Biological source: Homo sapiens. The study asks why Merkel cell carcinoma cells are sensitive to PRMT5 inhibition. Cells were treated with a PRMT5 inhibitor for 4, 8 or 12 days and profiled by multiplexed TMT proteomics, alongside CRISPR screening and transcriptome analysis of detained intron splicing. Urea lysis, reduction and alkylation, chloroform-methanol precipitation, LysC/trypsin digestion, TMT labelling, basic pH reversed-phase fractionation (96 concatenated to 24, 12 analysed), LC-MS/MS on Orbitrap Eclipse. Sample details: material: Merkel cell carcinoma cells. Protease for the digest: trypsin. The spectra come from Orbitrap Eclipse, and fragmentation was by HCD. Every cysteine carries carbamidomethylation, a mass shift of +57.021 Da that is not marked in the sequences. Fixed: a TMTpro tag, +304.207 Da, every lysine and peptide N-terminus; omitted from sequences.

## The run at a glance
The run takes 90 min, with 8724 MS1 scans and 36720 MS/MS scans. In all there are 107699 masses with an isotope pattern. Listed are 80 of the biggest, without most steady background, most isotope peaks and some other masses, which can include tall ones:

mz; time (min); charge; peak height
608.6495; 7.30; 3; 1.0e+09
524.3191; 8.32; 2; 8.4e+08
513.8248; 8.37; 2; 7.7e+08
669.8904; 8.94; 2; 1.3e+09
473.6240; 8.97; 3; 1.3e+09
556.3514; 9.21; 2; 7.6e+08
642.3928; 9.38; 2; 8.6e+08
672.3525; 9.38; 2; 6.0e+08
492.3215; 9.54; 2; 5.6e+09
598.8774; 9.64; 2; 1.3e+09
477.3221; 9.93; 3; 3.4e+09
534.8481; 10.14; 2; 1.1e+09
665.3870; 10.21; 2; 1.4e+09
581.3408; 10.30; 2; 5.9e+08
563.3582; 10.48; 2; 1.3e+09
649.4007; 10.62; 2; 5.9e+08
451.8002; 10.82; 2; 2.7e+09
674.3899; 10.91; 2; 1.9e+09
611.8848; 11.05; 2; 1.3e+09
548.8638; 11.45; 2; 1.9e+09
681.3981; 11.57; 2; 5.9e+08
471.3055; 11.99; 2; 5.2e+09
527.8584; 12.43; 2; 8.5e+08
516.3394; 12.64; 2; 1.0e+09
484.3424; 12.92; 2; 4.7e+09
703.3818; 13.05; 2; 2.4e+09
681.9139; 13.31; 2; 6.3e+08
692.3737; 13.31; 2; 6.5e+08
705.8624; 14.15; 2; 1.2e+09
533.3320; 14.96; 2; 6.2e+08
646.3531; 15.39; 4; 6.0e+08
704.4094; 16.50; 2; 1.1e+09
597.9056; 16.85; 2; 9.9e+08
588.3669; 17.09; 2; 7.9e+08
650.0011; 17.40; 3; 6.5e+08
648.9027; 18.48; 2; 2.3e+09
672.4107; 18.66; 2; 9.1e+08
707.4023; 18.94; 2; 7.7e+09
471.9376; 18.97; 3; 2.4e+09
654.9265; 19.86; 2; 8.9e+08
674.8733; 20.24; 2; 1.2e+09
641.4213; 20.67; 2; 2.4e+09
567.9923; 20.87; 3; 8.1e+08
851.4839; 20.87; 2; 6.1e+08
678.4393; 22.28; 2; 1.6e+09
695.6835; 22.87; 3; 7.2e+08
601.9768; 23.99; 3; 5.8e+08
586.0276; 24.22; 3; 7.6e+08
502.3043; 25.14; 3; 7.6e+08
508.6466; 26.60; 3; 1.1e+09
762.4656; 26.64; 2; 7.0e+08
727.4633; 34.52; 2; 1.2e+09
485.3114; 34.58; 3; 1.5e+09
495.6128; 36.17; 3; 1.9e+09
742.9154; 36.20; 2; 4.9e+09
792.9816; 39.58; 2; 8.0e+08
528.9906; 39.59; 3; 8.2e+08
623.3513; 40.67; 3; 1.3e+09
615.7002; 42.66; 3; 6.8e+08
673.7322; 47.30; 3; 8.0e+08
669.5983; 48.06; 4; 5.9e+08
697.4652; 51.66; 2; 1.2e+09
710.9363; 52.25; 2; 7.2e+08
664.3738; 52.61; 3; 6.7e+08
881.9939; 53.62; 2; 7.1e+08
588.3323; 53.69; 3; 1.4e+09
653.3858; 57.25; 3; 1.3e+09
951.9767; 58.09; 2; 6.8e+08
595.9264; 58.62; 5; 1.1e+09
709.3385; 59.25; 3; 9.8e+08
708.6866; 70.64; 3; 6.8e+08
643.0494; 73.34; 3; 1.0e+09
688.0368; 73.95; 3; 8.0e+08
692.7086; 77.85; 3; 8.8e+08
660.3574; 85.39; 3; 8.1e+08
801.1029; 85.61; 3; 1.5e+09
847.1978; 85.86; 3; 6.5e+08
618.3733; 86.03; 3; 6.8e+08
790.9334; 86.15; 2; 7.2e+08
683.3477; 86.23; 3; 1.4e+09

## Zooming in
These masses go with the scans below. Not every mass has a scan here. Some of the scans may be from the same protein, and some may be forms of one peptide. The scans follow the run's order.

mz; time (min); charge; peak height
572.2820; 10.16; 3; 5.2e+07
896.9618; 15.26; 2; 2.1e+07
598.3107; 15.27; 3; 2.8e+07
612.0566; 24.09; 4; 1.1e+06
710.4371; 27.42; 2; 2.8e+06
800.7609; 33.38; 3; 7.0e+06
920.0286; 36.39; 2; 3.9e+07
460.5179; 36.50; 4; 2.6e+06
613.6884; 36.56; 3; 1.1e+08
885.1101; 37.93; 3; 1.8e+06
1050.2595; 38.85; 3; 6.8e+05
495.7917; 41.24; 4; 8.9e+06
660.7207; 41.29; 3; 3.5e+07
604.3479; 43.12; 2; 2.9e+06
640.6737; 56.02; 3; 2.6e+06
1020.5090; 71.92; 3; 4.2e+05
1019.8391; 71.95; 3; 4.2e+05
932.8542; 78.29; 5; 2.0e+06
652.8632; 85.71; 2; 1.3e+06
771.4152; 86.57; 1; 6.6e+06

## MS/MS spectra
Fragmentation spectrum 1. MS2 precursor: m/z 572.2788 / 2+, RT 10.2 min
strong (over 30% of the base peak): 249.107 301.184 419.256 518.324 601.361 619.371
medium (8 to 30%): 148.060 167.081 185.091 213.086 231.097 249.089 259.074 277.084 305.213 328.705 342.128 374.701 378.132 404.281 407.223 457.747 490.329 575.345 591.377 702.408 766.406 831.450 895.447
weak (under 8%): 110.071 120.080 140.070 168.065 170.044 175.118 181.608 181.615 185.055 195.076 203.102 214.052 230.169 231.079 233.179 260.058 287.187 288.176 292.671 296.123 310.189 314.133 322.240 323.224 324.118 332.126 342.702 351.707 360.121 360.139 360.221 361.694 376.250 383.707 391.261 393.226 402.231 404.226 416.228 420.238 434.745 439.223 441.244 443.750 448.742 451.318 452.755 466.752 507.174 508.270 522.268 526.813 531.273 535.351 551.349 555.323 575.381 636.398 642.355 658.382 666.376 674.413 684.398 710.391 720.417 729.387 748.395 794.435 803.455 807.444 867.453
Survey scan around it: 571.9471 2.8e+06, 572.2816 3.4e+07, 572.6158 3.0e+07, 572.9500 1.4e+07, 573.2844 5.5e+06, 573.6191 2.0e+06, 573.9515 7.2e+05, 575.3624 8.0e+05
Annotated peaks:
  148.060 y1
  231.079 int TM(+15.99)-H2O
  231.097 y2-H2O
  249.089 int TM(+15.99)
  249.107 y2
  259.074 int M(+15.99)E-H2O
  277.084 int M(+15.99)E
  305.213 intact tag
  360.121 int TM(+15.99)E-H2O
  360.139 y3-H2O
  378.132 int TM(+15.99)E
  391.261 a1
  419.256 b1
  490.329 a2
  507.174 y4-H2O
  518.324 b2
  591.377 a3
  601.361 b3-H2O
  619.371 b3
  702.408 b4-CH4SO
  748.395 b4-H2O
  766.406 b4
  831.450 b5-CH4SO
  867.453 a5
  895.447 b5
Suggested sequence: NVTM(+15.99)ETE [high]
Protein: Signal recognition particle 9 kDa protein (SRP9, P49458)

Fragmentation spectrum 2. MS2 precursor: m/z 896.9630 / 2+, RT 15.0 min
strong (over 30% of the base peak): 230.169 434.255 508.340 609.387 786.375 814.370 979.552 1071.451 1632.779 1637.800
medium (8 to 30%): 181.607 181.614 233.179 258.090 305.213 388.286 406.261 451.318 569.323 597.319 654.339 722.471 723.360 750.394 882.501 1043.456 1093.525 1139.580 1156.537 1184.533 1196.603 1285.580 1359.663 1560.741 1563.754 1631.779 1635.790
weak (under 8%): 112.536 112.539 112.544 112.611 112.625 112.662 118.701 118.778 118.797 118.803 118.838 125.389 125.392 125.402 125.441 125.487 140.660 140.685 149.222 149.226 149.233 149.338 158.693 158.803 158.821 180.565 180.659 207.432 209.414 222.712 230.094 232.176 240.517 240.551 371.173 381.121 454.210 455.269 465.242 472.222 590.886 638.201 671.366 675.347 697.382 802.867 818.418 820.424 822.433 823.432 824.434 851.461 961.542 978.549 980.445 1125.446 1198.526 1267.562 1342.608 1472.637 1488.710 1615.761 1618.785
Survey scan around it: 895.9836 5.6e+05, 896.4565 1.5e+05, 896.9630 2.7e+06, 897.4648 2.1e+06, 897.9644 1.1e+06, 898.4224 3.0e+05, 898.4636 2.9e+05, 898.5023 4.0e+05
Annotated peaks:
  230.094 int CP-CO
  258.090 int CP
  305.213 intact tag
  371.173 int PCI
  381.121 int YGC
  406.261 a1
  434.255 b1
  451.318 y1
  472.222 int PCIT
  508.340 y2
  569.323 a2
  597.319 b2
  609.387 y3
  654.339 b3
  722.471 y4
  786.375 a4
  814.370 b4
  882.501 y5
  961.542 y6-H2O
  979.552 y6
  1043.456 a6
  1071.451 b6
  1139.580 y7
  1156.537 a7
  1184.533 b7
  1196.603 y8
  1267.562 b8-H2O
  1285.580 b8
  1342.608 b9
  1359.663 y9
Suggested sequence: EYGCPCITGK [high]
Protein: Elongation factor G, mitochondrial (GFM1, Q96RP9)

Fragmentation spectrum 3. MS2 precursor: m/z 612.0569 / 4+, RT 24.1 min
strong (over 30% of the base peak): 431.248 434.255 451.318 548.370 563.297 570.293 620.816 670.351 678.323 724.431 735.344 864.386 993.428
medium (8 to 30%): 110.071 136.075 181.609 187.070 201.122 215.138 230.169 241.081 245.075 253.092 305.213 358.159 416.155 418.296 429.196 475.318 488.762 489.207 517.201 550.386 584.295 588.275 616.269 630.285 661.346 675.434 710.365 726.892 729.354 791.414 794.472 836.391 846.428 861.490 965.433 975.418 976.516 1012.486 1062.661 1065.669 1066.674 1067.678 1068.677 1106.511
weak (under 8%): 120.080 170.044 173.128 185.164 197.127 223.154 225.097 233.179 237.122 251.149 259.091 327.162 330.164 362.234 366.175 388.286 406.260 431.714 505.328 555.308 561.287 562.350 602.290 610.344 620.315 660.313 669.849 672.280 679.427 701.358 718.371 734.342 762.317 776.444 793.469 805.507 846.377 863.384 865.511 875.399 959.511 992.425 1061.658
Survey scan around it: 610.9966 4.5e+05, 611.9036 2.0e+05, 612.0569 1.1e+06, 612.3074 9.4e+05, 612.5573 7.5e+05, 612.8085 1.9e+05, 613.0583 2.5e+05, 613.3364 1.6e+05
Annotated peaks:
  110.071 H immonium
  136.075 Y immonium
  173.128 int VT-CO
  187.070 int GE
  201.122 int VT
  223.154 int HL-CO
  225.097 int DH-CO
  241.081 int EE-H2O
  245.075 int ED
  251.149 int HL
  253.092 int DH
  259.091 int EE
  305.213 intact tag
  366.175 int DHL
  406.260 a1
  416.155 int YDH
  429.196 int GEEI
  431.248 y4++
  434.255 b1
  451.318 y1
  488.762 y5++
  517.201 int TYDH
  561.287 y6-H2O++
  563.297 b2
  570.293 y6++
  620.816 y7++
  660.313 b3-H2O
  661.346 y8-H2O++
  670.351 y8++
  678.323 b3
  724.431 y3
  726.892 y9++
  735.344 b4
  791.414 y10++
  836.391 a5
  846.377 b5-H2O
  861.490 y4
  864.386 b5
  965.433 a6
  975.418 b6-H2O
  976.516 y5
  993.428 b6
  1106.511 b7
Suggested sequence: EEDGEEIVTYDHLCK [high]
Protein: Protein Churchill (CHURC1, Q8WUH1)

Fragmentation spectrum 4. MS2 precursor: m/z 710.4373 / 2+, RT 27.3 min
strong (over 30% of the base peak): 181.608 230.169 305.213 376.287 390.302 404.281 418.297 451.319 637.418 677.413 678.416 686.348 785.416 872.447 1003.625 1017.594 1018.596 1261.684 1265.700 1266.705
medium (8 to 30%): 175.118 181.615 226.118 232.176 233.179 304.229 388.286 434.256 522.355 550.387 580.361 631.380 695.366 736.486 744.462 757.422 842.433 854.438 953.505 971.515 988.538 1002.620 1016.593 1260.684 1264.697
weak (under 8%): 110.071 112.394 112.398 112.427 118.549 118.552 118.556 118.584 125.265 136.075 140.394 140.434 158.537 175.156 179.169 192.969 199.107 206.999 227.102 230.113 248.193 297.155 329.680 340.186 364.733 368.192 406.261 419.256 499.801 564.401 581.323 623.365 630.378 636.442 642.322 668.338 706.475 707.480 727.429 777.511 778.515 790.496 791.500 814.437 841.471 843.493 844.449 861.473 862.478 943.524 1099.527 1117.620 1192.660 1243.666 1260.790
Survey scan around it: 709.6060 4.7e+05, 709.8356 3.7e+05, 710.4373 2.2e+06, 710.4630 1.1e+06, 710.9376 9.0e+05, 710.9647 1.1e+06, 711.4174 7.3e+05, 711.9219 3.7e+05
Annotated peaks:
  305.213 intact tag
  376.287 a1
  404.281 b1
  451.319 y1
  580.361 y2
  630.378 b3
  677.413 y3
  790.496 y4
  1016.593 y6
Suggested sequence: VPELPEK [fairly high]
Protein: Isoform 2 of Zinc finger CCCH domain-containing protein 13 (ZC3H13, Q5T200-2) (or a close relative)

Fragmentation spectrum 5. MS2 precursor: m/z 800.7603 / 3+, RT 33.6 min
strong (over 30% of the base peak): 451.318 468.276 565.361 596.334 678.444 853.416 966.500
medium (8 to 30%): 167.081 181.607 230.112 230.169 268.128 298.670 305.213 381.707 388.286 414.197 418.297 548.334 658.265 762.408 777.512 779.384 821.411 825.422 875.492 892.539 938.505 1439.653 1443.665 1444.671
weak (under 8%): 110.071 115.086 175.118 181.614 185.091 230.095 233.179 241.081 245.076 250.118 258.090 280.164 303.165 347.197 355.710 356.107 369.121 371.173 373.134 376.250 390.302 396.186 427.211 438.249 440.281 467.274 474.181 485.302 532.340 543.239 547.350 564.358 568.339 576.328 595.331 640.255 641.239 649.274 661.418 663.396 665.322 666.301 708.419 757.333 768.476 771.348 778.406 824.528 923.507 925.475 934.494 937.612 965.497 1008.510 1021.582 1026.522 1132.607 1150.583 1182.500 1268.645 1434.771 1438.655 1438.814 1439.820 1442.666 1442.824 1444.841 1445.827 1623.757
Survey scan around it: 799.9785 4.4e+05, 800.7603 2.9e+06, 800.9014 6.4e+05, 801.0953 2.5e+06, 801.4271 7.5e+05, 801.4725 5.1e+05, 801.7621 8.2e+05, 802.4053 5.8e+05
Annotated peaks:
  167.081 int PS-H2O
  185.091 int PS
  230.095 int PC-CO
  230.112 int TQ
  245.076 int ED
  258.090 int PC
  305.213 intact tag
  371.173 int PCL
  373.134 int QED
  414.197 int PSTQ
  440.281 a1
  451.318 y1
  468.276 b1
  474.181 int TQED
  543.239 int PSTQE
  547.350 y2-H2O
  548.334 y2-NH3
  565.361 y2
  568.339 a2
  596.334 b2
  658.265 int PSTQED
  661.418 y3-NH3
  678.444 y3
  777.512 y4
  825.422 a4
  853.416 b4
  892.539 y5
  938.505 a5
  966.500 b5
  1021.582 y6
  1132.607 y7-NH3
  1150.583 b7
  1434.771 y10
  1623.757 b11
Suggested sequence: YQPCLPSTQEDVINK [high]
Protein: Elongation factor G, mitochondrial (GFM1, Q96RP9)
Probable second peptide in the scan: AECLFTLEAHSQEQK, charge 3, m/z 800.42; its peaks: b3 665.322, y3 708.419, b4 778.406, y5 923.507, b5 925.475, b6 1026.522, b8 1268.645

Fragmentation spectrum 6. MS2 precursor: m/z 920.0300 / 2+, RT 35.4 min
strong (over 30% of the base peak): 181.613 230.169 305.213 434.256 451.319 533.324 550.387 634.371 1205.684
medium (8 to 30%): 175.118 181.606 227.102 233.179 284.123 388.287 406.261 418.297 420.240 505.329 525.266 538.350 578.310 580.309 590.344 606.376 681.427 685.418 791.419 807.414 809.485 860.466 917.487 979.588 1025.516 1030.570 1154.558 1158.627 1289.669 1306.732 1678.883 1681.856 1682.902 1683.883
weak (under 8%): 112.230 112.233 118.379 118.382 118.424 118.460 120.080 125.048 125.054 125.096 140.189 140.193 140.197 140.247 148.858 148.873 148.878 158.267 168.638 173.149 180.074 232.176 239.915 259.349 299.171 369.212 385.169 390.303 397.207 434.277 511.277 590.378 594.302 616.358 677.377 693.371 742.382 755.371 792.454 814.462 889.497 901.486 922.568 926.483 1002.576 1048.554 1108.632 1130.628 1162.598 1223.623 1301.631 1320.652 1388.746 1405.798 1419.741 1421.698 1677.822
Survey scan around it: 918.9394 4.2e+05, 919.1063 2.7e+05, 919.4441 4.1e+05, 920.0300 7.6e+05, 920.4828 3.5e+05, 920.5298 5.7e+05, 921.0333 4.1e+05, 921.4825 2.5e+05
Annotated peaks:
  227.102 int PE
  284.123 int PEG
  299.171 int GLQ
  305.213 intact tag
  385.169 int TPEG
  397.207 int PEGL
  406.261 a1
  434.256 b1
  451.319 y1
  505.329 a2
  525.266 int PEGLQ
  533.324 b2
  550.387 y2
  606.376 a3
  616.358 b3-H2O
  634.371 b3
  681.427 y3
  792.454 y4-NH3
  809.485 y4
  860.466 b5
  889.497 a6
  917.487 b6
  922.568 y5
  979.588 y6
  1002.576 a7
  1030.570 b7
  1108.632 y7
  1130.628 a8
  1158.627 b8
  1205.684 y8
  1289.669 b9
  1306.732 y9
  1388.746 b10
  1405.798 y10
Suggested sequence: EVTPEGLQMVK [high]
Protein: Bifunctional phosphoribosylaminoimidazole carboxylase/phosphoribosylaminoimidazole succinocarboxamide synthetase (PAICS, P22234)

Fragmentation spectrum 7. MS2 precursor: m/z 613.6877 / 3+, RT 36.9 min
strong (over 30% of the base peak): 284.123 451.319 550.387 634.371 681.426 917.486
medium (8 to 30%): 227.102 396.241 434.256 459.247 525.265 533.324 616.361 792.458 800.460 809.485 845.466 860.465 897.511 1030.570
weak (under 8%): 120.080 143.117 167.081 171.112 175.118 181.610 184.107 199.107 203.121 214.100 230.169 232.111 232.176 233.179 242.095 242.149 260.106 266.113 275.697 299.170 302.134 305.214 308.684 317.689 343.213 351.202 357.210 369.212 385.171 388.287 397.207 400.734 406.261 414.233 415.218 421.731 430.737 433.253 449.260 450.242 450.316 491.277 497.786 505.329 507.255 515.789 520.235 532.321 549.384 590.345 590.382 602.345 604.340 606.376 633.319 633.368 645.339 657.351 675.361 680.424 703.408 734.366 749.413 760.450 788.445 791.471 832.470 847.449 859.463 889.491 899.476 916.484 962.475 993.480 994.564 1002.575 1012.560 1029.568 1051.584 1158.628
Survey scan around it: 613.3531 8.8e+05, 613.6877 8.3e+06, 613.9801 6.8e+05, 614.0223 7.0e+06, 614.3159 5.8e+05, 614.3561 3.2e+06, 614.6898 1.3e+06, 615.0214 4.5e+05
The same neutral mass as scan 6, at another charge, but 2 min later. The peaks in common include scan 6's b5, b6, b7, b8, y1, y2, y3 and y4.
Annotated peaks:
  143.117 int GL-CO
  171.112 int GL
  199.107 int TP
  227.102 int PE
  232.111 int QM-CO
  242.149 int LQ
  260.106 int QM
  266.113 int PEG-H2O
  275.697 y2++
  284.123 int PEG
  299.170 int GLQ
  305.214 intact tag
  385.171 int TPEG
  397.207 int PEGL
  406.261 a1
  434.256 b1
  451.319 y1
  505.329 a2
  525.265 int PEGLQ
  533.324 b2
  550.387 y2
  606.376 a3
  616.361 b3-H2O
  634.371 b3
  681.426 y3
  703.408 y10++
  791.471 y4-H2O
  792.458 y4-NH3
  809.485 y4
  832.470 a5
  860.465 b5
  889.491 a6
  899.476 b6-H2O
  917.486 b6
  1002.575 a7
  1012.560 b7-H2O
  1030.570 b7
  1158.628 b8
Suggested sequence: EVTPEGLQMVK [high]
Protein: Bifunctional phosphoribosylaminoimidazole carboxylase/phosphoribosylaminoimidazole succinocarboxamide synthetase (PAICS, P22234)

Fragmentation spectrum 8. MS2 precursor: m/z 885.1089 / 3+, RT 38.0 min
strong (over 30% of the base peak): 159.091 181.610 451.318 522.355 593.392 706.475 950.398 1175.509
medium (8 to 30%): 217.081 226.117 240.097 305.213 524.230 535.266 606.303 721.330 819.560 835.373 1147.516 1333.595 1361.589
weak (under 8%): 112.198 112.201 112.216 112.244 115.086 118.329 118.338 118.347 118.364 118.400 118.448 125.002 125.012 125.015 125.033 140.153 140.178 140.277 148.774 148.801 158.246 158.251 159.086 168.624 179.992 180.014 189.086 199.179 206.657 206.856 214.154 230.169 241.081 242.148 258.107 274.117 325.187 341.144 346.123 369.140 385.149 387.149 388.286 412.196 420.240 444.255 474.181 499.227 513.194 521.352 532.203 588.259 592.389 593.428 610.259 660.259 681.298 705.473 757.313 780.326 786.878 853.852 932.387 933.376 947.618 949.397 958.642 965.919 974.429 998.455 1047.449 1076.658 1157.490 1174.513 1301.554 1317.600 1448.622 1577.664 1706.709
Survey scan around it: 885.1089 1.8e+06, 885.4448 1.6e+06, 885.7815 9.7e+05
Annotated peaks:
  159.091 W immonium
  189.086 int SE-CO
  214.154 int QL-CO
  217.081 int SE
  226.117 int PQ
  240.097 int EQ-H2O
  242.148 int QL
  258.107 int EQ
  274.117 int WS
  305.213 intact tag
  341.144 int DPQ
  346.123 int SEE
  369.140 int EEQ-H2O
  387.149 int EEQ
  412.196 int PQW
  420.240 b1
  451.318 y1
  474.181 int SEEQ
  499.227 int PQWS
  522.355 y2
  532.203 int WSEE
  535.266 b2
  593.392 y3
  606.303 b3
  706.475 y4
  721.330 b4
  757.313 int PQWSEE
  819.560 y5
  835.373 b5
  932.387 b6-H2O
  933.376 b6-NH3
  947.618 y6
  950.398 b6
  1047.449 b7
  1076.658 y7
  1147.516 a8
  1157.490 b8-H2O
  1175.509 b8
  1333.595 a9
  1361.589 b9
  1448.622 b10
  1577.664 b11
  1706.709 b12
Suggested sequence: DDAN(+0.98)NDPQWSEEQLIAAK [high]
Protein: Bifunctional phosphoribosylaminoimidazole carboxylase/phosphoribosylaminoimidazole succinocarboxamide synthetase (PAICS, P22234)

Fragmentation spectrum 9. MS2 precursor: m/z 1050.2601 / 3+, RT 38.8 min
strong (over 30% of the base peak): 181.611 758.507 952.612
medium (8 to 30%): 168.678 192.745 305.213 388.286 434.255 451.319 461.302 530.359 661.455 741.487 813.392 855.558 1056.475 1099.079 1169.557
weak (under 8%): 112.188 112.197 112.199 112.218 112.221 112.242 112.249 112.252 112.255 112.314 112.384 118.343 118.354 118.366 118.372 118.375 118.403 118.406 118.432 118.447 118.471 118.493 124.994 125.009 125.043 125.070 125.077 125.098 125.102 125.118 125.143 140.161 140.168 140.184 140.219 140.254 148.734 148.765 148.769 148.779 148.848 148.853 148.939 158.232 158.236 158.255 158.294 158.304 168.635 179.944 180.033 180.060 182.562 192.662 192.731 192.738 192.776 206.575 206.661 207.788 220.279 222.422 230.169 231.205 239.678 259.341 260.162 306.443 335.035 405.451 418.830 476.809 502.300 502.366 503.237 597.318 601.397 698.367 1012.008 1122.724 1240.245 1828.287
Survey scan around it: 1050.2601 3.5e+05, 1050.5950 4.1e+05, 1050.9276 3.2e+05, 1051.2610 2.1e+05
Annotated peaks:
  305.213 intact tag
  434.255 b1
  451.319 y1
  476.809 y6++
  502.300 int PPPPI
  597.318 b2
  601.397 int APK
  661.455 y3
  698.367 b3
  741.487 y8++
  758.507 y4
  813.392 b4
  855.558 y5
  952.612 y6
  1056.475 b6
  1099.079 b14++
  1169.557 b7
Suggested sequence: EYTDENIQEGLAPKPPPPIK [high]
Protein: Mediator of RNA polymerase II transcription subunit 7 (MED7, O43513)

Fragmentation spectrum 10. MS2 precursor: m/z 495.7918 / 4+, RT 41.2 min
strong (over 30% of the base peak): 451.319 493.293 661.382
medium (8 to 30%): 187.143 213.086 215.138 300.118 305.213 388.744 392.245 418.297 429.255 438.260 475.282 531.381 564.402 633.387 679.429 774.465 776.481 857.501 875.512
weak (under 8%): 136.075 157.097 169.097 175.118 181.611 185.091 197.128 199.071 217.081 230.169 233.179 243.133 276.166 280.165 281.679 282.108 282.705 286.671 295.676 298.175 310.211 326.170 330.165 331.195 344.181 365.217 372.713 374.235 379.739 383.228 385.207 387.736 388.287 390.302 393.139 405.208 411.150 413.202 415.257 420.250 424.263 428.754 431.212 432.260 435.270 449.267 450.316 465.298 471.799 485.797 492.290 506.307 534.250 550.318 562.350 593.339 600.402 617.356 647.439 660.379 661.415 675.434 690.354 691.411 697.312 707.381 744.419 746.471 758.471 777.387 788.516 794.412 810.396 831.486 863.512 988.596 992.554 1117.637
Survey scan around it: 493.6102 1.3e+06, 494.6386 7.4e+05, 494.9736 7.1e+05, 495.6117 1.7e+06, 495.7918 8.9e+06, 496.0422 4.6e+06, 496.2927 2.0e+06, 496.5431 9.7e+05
Annotated peaks:
  157.097 int SP-CO
  169.097 int PA
  185.091 int SP
  187.143 int IT-CO
  197.128 int IT-H2O
  199.071 int ES-H2O
  213.086 int PD
  215.138 int IT
  217.081 int ES
  243.133 int LE
  282.108 int SPD-H2O
  282.705 y2++
  300.118 int SPD
  305.213 intact tag
  326.170 int PDI
  330.165 int LES
  344.181 int TLE
  379.739 y4-H2O++
  383.228 int TPAI
  388.744 y4++
  392.245 b1
  413.202 int SPDI
  431.212 int TLES
  432.260 y5++
  451.319 y1
  465.298 a2
  475.282 b2-H2O
  493.293 b2
  562.350 a3
  564.402 y2
  633.387 a4
  661.382 b4
  661.415 y3-H2O
  679.429 y3
  746.471 a5
  758.471 y4-H2O
  774.465 b5
  776.481 y4
  857.501 b6-H2O
  863.512 y5
  875.512 b6
  988.596 b7
  992.554 y6
  1117.637 b8
Suggested sequence: STPAITLESPDIK [high]
Protein: NADH-cytochrome b5 reductase 3 (CYB5R3, P00387)

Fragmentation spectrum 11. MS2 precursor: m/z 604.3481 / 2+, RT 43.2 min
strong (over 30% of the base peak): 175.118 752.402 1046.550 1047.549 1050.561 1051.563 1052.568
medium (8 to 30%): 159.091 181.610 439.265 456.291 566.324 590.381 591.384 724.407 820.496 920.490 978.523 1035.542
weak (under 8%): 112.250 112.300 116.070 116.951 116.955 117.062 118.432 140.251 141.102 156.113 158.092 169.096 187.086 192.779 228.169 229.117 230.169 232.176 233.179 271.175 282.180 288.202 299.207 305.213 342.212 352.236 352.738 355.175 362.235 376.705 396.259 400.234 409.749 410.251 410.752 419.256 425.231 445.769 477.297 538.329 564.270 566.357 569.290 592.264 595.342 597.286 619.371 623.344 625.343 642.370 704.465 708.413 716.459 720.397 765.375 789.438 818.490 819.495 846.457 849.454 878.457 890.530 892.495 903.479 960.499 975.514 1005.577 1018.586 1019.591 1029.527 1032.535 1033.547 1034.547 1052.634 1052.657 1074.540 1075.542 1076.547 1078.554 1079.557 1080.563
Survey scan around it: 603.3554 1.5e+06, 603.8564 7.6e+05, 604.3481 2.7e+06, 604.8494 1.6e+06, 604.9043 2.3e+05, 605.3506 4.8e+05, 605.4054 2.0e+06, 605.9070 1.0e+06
Annotated peaks:
  158.092 y1-NH3
  159.091 W immonium
  175.118 y1
  271.175 y2-NH3
  282.180 int PAL
  288.202 y2
  305.213 intact tag
  342.212 y3-NH3
  355.175 int WPA
  362.235 b1
  419.256 b2
  439.265 y4-NH3
  456.291 y4
  538.329 a3
  566.324 b3
  595.342 p-H2O++
  625.343 y5-NH3
  642.370 y5
  724.407 a4
  752.402 b4
  789.438 y6
  846.457 y7
  849.454 b5
  892.495 a6
  920.490 b6
Suggested sequence: GGFWPALR [high]
Protein: Peroxisomal membrane protein 2 (PXMP2, Q9NR77)

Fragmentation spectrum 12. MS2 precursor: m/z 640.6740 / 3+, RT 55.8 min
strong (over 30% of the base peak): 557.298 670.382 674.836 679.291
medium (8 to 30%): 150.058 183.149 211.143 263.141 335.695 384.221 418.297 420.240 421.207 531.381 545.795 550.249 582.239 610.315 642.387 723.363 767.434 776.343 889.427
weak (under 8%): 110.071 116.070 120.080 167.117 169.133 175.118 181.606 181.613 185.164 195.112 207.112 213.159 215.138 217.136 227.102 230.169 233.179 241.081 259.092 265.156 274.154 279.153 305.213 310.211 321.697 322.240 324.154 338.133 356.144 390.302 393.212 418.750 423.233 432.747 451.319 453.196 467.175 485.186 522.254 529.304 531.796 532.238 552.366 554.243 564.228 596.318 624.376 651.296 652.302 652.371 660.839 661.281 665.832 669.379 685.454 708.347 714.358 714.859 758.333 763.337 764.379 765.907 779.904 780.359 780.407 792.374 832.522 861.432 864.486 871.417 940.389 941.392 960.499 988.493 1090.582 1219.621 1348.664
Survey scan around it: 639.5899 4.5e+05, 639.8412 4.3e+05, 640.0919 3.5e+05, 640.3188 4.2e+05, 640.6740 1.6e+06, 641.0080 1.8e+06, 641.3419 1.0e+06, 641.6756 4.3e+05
Annotated peaks:
  110.071 H immonium
  150.058 y1
  167.117 int PP-CO
  183.149 int LP-CO
  185.164 int LV-CO
  195.112 int PP
  211.143 int LP
  213.159 int LV
  227.102 int PE
  241.081 int EE-H2O
  259.092 int EE
  263.141 y2
  279.153 b2++
  305.213 intact tag
  310.211 int PLV
  324.154 int PPE
  335.695 b3++
  338.133 int PEE-H2O
  356.144 int PEE
  384.221 b4++
  420.240 b1
  421.207 int PPPE
  432.747 b5++
  453.196 int PPEE
  485.186 int PEEE
  529.304 a2
  545.795 b7++
  550.249 int PPPEE
  557.298 b2
  582.239 int PPEEE
  610.315 b8++
  642.387 a3
  652.371 b3-H2O
  665.832 b9-H2O++
  670.382 b3
  674.836 b9++
  679.291 int PPPEEE
  714.358 b10-H2O++
  714.859 b10-H2O++ M+1
  723.363 b10++
  767.434 b4
  779.904 b11++
  780.407 b11++ M+1
  864.486 b5
  1090.582 b7
  1219.621 b8
  1348.664 b9
Suggested sequence: DHLPPPEEEPLVLM [high]
Protein: NADH-cytochrome b5 reductase 3 (CYB5R3, P00387)

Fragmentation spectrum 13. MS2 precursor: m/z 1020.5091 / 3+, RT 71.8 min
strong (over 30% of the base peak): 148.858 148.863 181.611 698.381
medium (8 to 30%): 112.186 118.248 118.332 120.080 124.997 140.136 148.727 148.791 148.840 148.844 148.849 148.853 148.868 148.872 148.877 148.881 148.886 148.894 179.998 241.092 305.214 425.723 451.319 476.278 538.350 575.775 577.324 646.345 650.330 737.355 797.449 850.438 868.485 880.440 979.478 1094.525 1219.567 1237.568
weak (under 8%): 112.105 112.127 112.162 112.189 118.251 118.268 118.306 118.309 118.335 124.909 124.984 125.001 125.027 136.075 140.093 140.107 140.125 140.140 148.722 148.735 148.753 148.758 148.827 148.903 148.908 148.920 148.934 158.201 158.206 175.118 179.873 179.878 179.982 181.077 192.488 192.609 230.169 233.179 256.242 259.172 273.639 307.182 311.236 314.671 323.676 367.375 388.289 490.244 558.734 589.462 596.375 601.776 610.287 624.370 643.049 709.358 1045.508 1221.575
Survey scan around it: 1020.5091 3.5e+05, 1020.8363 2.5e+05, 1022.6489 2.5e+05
Annotated peaks:
  120.080 F immonium
  305.214 intact tag
  451.319 y1
  476.278 b2
  538.350 y2
  577.324 b3
  698.381 y3
  709.358 a4
  737.355 b4
  797.449 y4
  850.438 b5
  868.485 y5
  979.478 b6
  1219.567 b9-H2O
  1237.568 b9
Suggested sequence: GNTCLENGSFLLNFTGCAVCSK isolated at M+2 [high]
Protein: Protein Churchill (CHURC1, Q8WUH1)

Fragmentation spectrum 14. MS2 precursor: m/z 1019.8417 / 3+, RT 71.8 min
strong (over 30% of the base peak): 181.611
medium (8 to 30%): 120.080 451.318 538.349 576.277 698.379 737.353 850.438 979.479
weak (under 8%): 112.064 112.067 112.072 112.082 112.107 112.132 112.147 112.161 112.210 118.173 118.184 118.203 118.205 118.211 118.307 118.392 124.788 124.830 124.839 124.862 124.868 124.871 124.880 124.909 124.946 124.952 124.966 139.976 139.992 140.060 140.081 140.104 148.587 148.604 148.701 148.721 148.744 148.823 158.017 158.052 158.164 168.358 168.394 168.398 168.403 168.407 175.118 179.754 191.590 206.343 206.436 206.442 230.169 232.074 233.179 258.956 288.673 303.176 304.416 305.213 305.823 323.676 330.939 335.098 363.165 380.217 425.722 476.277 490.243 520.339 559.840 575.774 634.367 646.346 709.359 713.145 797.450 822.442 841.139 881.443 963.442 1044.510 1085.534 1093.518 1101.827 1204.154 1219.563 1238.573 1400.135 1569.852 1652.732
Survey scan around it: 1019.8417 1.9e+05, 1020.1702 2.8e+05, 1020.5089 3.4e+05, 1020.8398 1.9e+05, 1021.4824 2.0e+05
Annotated peaks:
  120.080 F immonium
  305.213 intact tag
  363.165 int NFT
  451.318 y1
  476.277 b2
  520.339 y2-H2O
  538.349 y2
  698.379 y3
  709.359 a4
  737.353 b4
  797.450 y4
  822.442 a5
  850.438 b5
  979.479 b6
  1085.534 y7
  1093.518 b7
  1219.563 b9-H2O
Suggested sequence: GNTCLENGSFLLNFTGCAVCSK [fairly high]
Protein: Protein Churchill (CHURC1, Q8WUH1)

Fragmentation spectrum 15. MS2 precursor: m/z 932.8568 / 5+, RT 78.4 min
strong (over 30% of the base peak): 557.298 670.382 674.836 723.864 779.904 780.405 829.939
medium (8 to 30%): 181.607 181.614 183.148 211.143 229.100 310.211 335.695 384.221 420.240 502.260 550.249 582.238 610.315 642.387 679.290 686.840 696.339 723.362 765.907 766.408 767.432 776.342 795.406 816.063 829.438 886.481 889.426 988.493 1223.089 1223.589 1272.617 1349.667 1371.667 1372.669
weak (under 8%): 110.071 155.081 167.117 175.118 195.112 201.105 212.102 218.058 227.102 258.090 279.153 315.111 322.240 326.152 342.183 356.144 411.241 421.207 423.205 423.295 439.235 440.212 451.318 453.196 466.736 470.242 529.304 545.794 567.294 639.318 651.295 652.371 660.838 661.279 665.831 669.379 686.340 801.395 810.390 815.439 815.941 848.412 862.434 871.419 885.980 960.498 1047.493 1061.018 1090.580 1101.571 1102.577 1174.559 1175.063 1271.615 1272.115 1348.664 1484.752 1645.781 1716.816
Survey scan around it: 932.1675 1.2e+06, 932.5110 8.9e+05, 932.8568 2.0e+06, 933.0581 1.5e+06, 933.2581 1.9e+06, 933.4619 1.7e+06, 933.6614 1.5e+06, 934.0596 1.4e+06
Against scan 12, the neutral mass is about 2740.25 Da heavier. The peaks in common include scan 12's b4++, b7, b7++, b8++, b9, b9++, b10++ and b11++.
Annotated peaks:
  110.071 H immonium
  155.081 int GP
  167.117 int PP-CO
  175.118 y1
  183.148 int LP-CO
  195.112 int PP
  201.105 int PM-CO
  211.143 int LP
  212.102 int PN
  218.058 int CG
  227.102 int PE
  229.100 int PM
  279.153 b2++
  310.211 int PLV
  315.111 int CGP
  326.152 int PPM
  335.695 b3++
  342.183 int PMI
  356.144 int PEE
  384.221 b4++
  420.240 b1
  421.207 int PPPE
  423.205 int PPPM
  423.295 int PLVL
  439.235 int PPMI
  440.212 int PNLD
  453.196 int PPEE
  466.736 y8++
  470.242 int PMIQ
  502.260 y4
  529.304 a2
  545.794 b7++
  550.249 int PPPEE
  557.298 b2
  567.294 int PPMIQ
  582.238 int PPEEE
  610.315 b8++
  639.318 y5
  642.387 a3
  652.371 b3-H2O
  665.831 b9-H2O++
  670.382 b3
  674.836 b9++
  679.290 int PPPEEE
  686.340 y12++
  686.840 y12++ M+1
  696.339 y6
  723.362 b10++
  723.864 b10++ M+1
  767.432 b4
  779.904 b11++
  780.405 b11++ M+1
  795.406 y7
  829.438 b12++
  829.939 b12++ M+1
  885.980 b13++
  886.481 b13++ M+1
  1047.493 y9
  1090.580 b7
  1174.559 y20++
  1175.063 y20++ M+1
  1223.089 y21++
  1223.589 y21++ M+1
  1271.615 y22++
  1272.115 y22++ M+1
  1272.617 y22++ M+2
  1348.664 b9
  1349.667 b9 M+1
  1371.667 y12
  1372.669 y12 M+1
  1484.752 y13
Suggested sequence: DHLPPPEEEPLVLMCGPPPMIQYACLPNLDHVGHPTER [high]
Protein: NADH-cytochrome b5 reductase 3 (CYB5R3, P00387)

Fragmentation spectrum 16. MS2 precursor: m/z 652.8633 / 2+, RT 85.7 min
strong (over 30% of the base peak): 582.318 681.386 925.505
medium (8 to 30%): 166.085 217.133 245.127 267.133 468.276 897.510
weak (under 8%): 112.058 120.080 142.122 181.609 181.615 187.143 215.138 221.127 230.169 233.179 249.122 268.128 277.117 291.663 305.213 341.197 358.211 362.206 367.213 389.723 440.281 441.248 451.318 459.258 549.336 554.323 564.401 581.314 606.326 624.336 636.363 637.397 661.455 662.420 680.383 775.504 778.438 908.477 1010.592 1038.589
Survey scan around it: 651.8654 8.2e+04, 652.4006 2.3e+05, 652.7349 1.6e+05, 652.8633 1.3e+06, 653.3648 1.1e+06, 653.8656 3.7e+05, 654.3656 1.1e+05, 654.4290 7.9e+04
Annotated peaks:
  120.080 F immonium
  166.085 y1
  187.143 int LT-CO
  215.138 int LT
  217.133 int PF-CO
  245.127 int PF
  249.122 y2-H2O
  267.133 y2
  305.213 intact tag
  358.211 int PFL
  362.206 y3-H2O
  440.281 a1
  459.258 int PFLT
  468.276 b1
  554.323 a2
  582.318 b2
  606.326 y5-H2O
  624.336 y5
  681.386 b3
  778.438 b4
  897.510 a5
  908.477 b5-NH3
  925.505 b5
  1010.592 a6
  1038.589 b6
Suggested sequence: YNVPFLTF [high]
Protein: Elongation factor G, mitochondrial (GFM1, Q96RP9)

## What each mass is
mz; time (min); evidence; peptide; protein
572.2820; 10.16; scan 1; NVTM(+15.99)ETE; SRP9
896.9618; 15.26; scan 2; EYGCPCITGK; GFM1
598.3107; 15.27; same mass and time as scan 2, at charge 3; EYGCPCITGK; GFM1
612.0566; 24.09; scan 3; EEDGEEIVTYDHLCK; CHURC1
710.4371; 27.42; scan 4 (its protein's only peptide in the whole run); VPELPEK; ZC3H13 (or a close relative) (rests on one peptide)
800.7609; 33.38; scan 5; YQPCLPSTQEDVINK; GFM1
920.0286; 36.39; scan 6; EVTPEGLQMVK; PAICS
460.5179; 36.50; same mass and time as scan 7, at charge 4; EVTPEGLQMVK; PAICS
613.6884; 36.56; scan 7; EVTPEGLQMVK; PAICS
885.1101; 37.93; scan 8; DDAN(+0.98)NDPQWSEEQLIAAK; PAICS
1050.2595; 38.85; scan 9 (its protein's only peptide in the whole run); EYTDENIQEGLAPKPPPPIK; MED7 (rests on one peptide)
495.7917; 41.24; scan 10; STPAITLESPDIK; CYB5R3
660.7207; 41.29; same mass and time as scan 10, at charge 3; STPAITLESPDIK; CYB5R3
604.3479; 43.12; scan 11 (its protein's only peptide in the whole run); GGFWPALR; PXMP2 (rests on one peptide)
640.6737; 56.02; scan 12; DHLPPPEEEPLVLM; CYB5R3
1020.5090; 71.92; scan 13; GNTCLENGSFLLNFTGCAVCSK isolated at M+2; CHURC1
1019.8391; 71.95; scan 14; GNTCLENGSFLLNFTGCAVCSK; CHURC1
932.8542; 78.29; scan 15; DHLPPPEEEPLVLMCGPPPMIQYACLPNLDHVGHPTER; CYB5R3
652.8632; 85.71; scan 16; YNVPFLTF; GFM1
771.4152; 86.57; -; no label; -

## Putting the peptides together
- Scans 2, 5 and 16: 3 peptides of Elongation factor G, mitochondrial (GFM1, Q96RP9). These scans cover residues 165-172, 511-520 and 720-734 of its 751 residues.
- Scans 3, 13 and 14: 2 peptides of Protein Churchill (CHURC1, Q8WUH1). These scans cover residues 14-35 and 48-62 of its 112 residues.
- Scans 6, 7 and 8: 2 peptides of Bifunctional phosphoribosylaminoimidazole carboxylase/phosphoribosylaminoimidazole succinocarboxamide synthetase (PAICS, P22234). These scans cover residues 132-149 and 236-246 of its 425 residues.
- Scans 10, 12 and 15: 3 peptides of NADH-cytochrome b5 reductase 3 (CYB5R3, P00387). These scans cover residues 30-42 and 260-297 of its 301 residues.